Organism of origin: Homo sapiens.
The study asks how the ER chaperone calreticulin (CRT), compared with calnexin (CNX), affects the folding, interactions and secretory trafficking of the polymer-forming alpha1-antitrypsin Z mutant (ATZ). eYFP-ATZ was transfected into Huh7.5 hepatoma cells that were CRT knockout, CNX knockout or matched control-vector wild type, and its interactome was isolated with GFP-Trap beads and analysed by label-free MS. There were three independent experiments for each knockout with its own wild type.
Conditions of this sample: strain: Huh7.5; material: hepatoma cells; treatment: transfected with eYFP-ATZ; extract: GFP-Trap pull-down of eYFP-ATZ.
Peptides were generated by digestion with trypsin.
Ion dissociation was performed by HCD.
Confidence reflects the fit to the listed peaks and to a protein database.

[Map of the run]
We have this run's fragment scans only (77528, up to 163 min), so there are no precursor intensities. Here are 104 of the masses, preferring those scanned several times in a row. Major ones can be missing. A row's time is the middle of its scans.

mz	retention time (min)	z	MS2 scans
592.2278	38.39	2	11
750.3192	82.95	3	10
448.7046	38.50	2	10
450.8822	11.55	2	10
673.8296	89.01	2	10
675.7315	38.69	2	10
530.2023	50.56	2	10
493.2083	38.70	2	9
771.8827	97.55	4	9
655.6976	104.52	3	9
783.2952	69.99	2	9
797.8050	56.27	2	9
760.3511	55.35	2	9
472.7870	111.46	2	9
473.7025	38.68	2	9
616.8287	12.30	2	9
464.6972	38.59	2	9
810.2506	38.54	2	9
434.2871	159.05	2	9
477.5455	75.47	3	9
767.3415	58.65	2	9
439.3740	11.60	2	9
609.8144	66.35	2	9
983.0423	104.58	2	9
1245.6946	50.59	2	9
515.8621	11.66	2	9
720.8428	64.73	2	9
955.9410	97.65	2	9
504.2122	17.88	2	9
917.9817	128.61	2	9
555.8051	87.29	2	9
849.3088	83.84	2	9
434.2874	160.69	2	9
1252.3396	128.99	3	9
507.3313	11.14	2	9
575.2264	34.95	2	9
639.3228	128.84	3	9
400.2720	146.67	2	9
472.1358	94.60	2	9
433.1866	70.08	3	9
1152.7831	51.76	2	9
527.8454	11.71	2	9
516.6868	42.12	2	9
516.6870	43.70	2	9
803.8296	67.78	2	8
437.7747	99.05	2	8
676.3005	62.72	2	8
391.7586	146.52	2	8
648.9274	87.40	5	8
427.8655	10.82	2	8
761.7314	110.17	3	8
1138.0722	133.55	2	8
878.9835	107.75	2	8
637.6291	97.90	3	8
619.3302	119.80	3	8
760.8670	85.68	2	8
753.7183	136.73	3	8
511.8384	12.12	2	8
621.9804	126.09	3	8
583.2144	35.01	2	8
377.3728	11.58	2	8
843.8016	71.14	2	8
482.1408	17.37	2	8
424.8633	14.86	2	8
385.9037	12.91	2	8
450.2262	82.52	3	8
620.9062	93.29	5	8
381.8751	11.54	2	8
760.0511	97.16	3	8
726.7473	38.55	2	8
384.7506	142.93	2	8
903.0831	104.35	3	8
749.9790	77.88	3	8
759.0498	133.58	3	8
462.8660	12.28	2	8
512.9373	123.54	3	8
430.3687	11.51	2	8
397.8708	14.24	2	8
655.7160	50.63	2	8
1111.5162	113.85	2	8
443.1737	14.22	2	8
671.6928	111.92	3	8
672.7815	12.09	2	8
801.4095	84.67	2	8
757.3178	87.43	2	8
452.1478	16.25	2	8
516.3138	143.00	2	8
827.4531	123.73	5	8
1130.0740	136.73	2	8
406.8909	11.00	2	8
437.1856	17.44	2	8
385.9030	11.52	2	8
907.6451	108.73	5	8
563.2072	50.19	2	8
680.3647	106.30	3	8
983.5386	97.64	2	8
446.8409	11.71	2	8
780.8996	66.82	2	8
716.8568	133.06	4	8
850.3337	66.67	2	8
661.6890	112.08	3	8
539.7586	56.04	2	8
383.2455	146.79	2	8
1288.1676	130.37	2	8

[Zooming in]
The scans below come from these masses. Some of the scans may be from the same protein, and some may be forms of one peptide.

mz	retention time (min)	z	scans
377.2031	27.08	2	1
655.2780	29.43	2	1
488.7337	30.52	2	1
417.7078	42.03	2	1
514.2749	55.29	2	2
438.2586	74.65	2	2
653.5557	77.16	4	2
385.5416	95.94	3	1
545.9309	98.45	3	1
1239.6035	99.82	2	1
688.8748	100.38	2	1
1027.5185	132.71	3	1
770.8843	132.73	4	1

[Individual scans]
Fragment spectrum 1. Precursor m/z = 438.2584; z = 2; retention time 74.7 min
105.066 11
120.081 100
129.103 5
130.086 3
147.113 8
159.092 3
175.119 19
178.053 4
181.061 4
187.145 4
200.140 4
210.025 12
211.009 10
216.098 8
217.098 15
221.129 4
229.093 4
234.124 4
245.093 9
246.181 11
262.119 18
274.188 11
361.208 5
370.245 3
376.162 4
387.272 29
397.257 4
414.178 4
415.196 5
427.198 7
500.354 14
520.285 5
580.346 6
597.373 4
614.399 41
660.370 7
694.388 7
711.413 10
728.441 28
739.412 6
Interpretation: FNNILVR - 99%
Protein: Arylacetamide deacetylase (AADAC, P22760)
Labelled peaks:
120.081,imm(F)
614.399,y5
387.272,y3
728.441,y6
175.119,y1
262.119,b2
500.354,y4
274.188,y2
711.413,y6-NH3
245.093,b2-NH3
597.373,y5-NH3
234.124,a2
376.162,b3
229.093,internal NN
370.245,y3-NH3

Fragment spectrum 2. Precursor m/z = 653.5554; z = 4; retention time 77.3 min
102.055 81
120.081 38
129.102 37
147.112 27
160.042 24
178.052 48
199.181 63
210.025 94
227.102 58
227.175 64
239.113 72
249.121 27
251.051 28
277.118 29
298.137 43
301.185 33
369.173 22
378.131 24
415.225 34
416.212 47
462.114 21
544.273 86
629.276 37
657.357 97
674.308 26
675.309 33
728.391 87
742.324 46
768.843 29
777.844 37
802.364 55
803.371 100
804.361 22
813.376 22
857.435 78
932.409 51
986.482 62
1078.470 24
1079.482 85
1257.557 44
Interpretation: THTDSSEKELEPEAAEEALENGPK - 99%
Protein: Golgi resident protein GCP60 (ACBD3, Q9H3P7)
Labelled peaks:
657.357,y6
728.391,y7
544.273,y5
102.055,imm(E)
857.435,y8
239.113,b2
986.482,y9
227.102,internal EP
742.324,b13++
1257.557,b11
298.137,internal PEA
629.276,b11++
129.102,y1-H2O
777.844,b14++
415.225,y4
301.185,y3
768.843,b14-H2O++
147.112,y1
804.361,b15-H2O++
813.376,b15++
369.173,internal PEAA

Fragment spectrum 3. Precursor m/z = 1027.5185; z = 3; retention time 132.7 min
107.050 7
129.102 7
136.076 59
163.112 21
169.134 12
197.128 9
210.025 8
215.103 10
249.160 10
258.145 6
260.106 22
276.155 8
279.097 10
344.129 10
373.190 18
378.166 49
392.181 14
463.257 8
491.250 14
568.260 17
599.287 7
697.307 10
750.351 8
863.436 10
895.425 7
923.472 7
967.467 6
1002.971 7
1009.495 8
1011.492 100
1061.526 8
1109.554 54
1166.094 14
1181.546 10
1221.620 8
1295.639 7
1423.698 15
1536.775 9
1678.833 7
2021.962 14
Interpretation: VDYIMQLPVPMDAALNKEELLEYEEK - 90%
Protein: Ubiquitin carboxyl-terminal hydrolase 5 (USP5, P45974)
Labelled peaks:
1011.492,y17++
136.076,imm(Y)
1109.554,y19++
378.166,b3
260.106,internal MQ
373.190,internal IMQ
568.260,y4
1423.698,y11
392.181,internal DYI
491.250,b4
1166.094,y20++
2021.962,y17
169.134,internal PV-CO
697.307,y5
344.129,internal PMD
215.103,b2
279.097,internal DY
863.436,b7
1181.546,y9
1536.775,y12
197.128,internal PV
276.155,y2
1221.620,y21-NH3++
750.351,b6
463.257,a4
1295.639,y22++
599.287,internal PMDAAL
923.472,y7
1002.971,y17-NH3++
129.102,y1-H2O
1678.833,y14
258.145,y2-H2O

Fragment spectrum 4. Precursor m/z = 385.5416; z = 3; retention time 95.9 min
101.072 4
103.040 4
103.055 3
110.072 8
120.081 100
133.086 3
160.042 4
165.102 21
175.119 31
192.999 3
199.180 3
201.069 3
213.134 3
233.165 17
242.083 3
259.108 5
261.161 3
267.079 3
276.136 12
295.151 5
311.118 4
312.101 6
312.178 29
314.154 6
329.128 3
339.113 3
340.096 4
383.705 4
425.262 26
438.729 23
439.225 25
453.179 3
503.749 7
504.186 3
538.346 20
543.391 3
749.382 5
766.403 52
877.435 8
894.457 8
Interpretation: FLQKYYHR - 90%
Protein: Microfibrillar-associated protein 1 (MFAP1, P55081)
Labelled peaks:
120.081,imm(F)
766.403,y5
175.119,y1
312.178,y2
439.225,y6-NH3++
233.165,a2
110.072,imm(H)
877.435,y6-NH3
894.457,y6
295.151,y2-NH3
749.382,y5-NH3
101.072,imm(Q)
383.705,y5++
261.161,b2

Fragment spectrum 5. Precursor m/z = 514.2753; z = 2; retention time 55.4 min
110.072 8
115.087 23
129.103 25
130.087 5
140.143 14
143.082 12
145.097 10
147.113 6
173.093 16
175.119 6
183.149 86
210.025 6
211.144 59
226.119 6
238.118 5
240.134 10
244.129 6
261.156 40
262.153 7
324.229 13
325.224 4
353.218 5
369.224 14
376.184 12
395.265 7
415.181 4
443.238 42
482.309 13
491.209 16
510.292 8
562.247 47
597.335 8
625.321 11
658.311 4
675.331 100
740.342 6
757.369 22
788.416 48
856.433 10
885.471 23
Interpretation: AAPLLADDNK - 99%
Protein: Arylacetamide deacetylase (AADAC, P22760)
Labelled peaks:
675.331,y6
183.149,internal PL-CO
211.144,internal PL
788.416,y7
562.247,y5
443.238,y8++
261.156,y2
129.103,y1-H2O
885.471,y8
115.087,a2
491.209,y4
324.229,internal PLL
143.082,b2
376.184,y3
625.321,internal PLLADD
240.134,b3
510.292,internal PLLAD
395.265,internal APLL
147.113,y1
244.129,y2-NH3
130.087,y1-NH3
353.218,b4
415.181,internal LADD
325.224,a4
658.311,y6-NH3
Another precursor seems to contribute: TAVC(+57.02)DIPPR, 2+, precursor 514.76. Ions: b2 173.093, y1 175.119, y3 369.224, y4 482.309, y5 597.335, y6 757.369, y7 856.433

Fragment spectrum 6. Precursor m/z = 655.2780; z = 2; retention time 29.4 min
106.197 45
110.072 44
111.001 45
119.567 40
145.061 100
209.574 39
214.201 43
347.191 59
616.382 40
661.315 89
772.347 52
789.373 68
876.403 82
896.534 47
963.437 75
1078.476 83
Interpretation: SGSDSSQADQEAK - 99%
Protein: Ubiquitin-conjugating enzyme E2 J1 (UBE2J1, Q9Y385)
Labelled peaks:
145.061,b2
661.315,y6
876.403,y8
963.437,y9
789.373,y7
347.191,y3
772.347,y7-NH3

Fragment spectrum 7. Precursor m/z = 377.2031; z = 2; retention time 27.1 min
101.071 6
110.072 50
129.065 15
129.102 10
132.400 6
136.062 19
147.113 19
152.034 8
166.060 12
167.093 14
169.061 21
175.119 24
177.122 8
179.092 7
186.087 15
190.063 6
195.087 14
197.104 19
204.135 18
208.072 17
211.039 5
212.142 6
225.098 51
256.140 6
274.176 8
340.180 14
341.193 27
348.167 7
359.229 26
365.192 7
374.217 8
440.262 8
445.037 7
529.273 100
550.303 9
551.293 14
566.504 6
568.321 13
Interpretation: GQQVHGK - 99%
Protein: Starch-binding domain-containing protein 1 (STBD1, O95210)
Labelled peaks:
110.072,imm(H)
341.193,y3
169.061,b2-NH3
147.113,y1
204.135,y2
186.087,b2
340.180,y6-NH3++
551.293,y5-NH3
568.321,y5
129.102,y1-H2O
440.262,y4
365.192,internal QVH
101.071,imm(Q)

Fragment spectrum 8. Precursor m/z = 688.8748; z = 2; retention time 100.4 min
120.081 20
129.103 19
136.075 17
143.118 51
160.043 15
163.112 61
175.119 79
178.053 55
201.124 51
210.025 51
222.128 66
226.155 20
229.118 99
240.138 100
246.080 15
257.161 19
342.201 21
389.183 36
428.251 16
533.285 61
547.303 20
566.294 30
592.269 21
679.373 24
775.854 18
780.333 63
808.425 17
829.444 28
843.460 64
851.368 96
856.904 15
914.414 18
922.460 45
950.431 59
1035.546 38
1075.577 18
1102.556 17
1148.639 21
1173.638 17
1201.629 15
Interpretation: VEILNELYQQK - 99%
Protein: Transport and Golgi organization protein 1 homolog (MIA3, Q5JRA6)
Labelled peaks:
229.118,b2
201.124,a2
922.460,y7
1035.546,y8
566.294,y4
679.373,y5
1148.639,y9
342.201,b3
129.103,y1-H2O
257.161,y2-H2O
136.075,imm(Y)
808.425,y6

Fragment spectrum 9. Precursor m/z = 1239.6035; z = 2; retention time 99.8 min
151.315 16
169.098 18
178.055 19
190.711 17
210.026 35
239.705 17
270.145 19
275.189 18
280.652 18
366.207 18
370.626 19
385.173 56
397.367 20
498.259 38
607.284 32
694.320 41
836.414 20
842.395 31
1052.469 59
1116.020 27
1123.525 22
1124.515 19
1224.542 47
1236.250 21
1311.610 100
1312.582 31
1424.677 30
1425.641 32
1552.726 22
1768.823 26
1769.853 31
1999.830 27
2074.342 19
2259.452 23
Interpretation: VIPATDLSEQISTAGTEASGTGNMK - 90%
Protein: Glycogen phosphorylase, liver form (PYGL, P06737)
Labelled peaks:
1311.610,y14
1052.469,y11
385.173,internal PATD
1224.542,y13
694.320,y7
498.259,internal PATDL
607.284,y6
1424.677,y15
1768.823,y18
1123.525,y12
1552.726,y16
270.145,internal PAT
1124.515,y23-H2O++
169.098,internal PA

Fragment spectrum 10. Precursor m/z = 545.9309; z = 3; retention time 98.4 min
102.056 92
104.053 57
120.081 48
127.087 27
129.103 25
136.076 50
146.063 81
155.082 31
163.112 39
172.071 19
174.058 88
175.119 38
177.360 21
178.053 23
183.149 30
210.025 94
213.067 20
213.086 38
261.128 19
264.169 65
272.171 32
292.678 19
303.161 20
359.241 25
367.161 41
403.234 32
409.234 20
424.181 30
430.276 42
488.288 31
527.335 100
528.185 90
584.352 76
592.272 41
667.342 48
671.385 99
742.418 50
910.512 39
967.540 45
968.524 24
Interpretation: (+42.01)-MEPGPDGPAASGPAAIR - 99%
Protein: Spermidine synthase (SRM, P19623)
Labelled peaks:
527.335,y5
671.385,y7
102.056,imm(E)
174.058,b1
146.063,a1
584.352,y6
264.169,y5++
104.053,imm(M)
742.418,y8
667.342,y15++
967.540,y11
430.276,y4
367.161,internal PGPD
910.512,y10
213.086,internal PD
175.119,y1
155.082,internal PG
424.181,internal PGPDG
127.087,internal PG-CO
359.241,y3
292.678,y6++

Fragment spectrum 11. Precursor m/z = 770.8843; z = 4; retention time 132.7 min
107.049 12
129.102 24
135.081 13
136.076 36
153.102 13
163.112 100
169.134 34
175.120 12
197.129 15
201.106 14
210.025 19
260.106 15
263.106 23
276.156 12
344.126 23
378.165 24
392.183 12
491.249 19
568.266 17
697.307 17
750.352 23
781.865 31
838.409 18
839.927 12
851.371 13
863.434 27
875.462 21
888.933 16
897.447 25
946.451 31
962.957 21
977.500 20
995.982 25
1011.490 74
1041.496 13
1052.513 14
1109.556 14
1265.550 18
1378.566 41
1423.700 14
Same neutral mass as scan 3, at another charge and at about the same time. The peaks in common include that scan's b6, b7, y2, y4, y5, y11, y17++ and y19++.
Interpretation: VDYIMQLPVPMDAALNKEELLEYEEK - 99%
Protein: Ubiquitin carboxyl-terminal hydrolase 5 (USP5, P45974)
Labelled peaks:
1011.490,y17++
136.076,imm(Y)
863.434,b7
897.447,y15++
378.165,b3
129.102,y1-H2O
344.126,internal PMD
750.352,b6
962.957,y16++
491.249,b4
568.266,y4
697.307,y5
888.933,y15-NH3++
1109.556,y19++
1052.513,y8
1423.700,y11
276.156,y2
392.183,internal DYI
839.927,y14++

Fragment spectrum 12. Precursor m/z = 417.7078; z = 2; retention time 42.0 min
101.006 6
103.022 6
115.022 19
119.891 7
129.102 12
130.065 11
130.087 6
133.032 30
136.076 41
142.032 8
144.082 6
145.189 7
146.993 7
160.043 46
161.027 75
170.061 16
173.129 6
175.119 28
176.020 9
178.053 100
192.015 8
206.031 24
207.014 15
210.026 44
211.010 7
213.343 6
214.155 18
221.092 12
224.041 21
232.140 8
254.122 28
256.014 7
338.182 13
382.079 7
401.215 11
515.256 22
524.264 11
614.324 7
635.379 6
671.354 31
Interpretation: YGVNPER - 99%
Protein: Arylacetamide deacetylase (AADAC, P22760)
Labelled peaks:
136.076,imm(Y)
671.354,y6
175.119,y1
515.256,y4
221.092,b2
401.215,y3
614.324,y5

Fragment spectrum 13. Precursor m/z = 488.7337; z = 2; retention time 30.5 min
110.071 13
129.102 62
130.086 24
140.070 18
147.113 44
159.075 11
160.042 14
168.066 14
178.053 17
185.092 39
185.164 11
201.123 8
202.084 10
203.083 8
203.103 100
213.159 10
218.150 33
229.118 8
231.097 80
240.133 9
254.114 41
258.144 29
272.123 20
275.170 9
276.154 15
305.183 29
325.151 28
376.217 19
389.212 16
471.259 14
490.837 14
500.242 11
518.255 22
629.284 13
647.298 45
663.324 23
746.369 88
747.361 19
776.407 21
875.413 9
Interpretation: TEVEENQK - 99%
Protein: UDP-glucose:glycoprotein glucosyltransferase 1 (UGGT1, Q9NYU2)
Labelled peaks:
203.103,a2
746.369,y6
231.097,b2
129.102,y1-H2O
647.298,y5
147.113,y1
258.144,y2-NH3
130.086,y1-NH3
518.255,y4
389.212,y3
629.284,y5-H2O
500.242,y4-H2O
875.413,y7
275.170,y2
229.118,internal EV
201.123,internal EV-CO

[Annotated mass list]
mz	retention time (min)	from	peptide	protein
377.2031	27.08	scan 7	GQQVHGK	STBD1
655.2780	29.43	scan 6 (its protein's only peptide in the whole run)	SGSDSSQADQEAK	UBE2J1 (rests on one peptide)
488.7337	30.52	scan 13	TEVEENQK	UGGT1
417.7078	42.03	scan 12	YGVNPER	AADAC
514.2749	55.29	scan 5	AAPLLADDNK	AADAC
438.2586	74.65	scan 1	FNNILVR	AADAC
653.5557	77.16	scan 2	THTDSSEKELEPEAAEEALENGPK	ACBD3
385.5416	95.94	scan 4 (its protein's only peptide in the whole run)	FLQKYYHR	MFAP1 (rests on one peptide)
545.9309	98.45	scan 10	(+42.01)-MEPGPDGPAASGPAAIR	SRM
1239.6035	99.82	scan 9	VIPATDLSEQISTAGTEASGTGNMK	PYGL
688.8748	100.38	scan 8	VEILNELYQQK	MIA3
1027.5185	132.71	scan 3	VDYIMQLPVPMDAALNKEELLEYEEK	USP5
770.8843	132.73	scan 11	VDYIMQLPVPMDAALNKEELLEYEEK	USP5

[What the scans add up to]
- Scans 1, 5 and 12: 3 peptides of Arylacetamide deacetylase (AADAC, P22760). These scans cover residues 86-92, 176-182 and 319-328 of its 399 residues.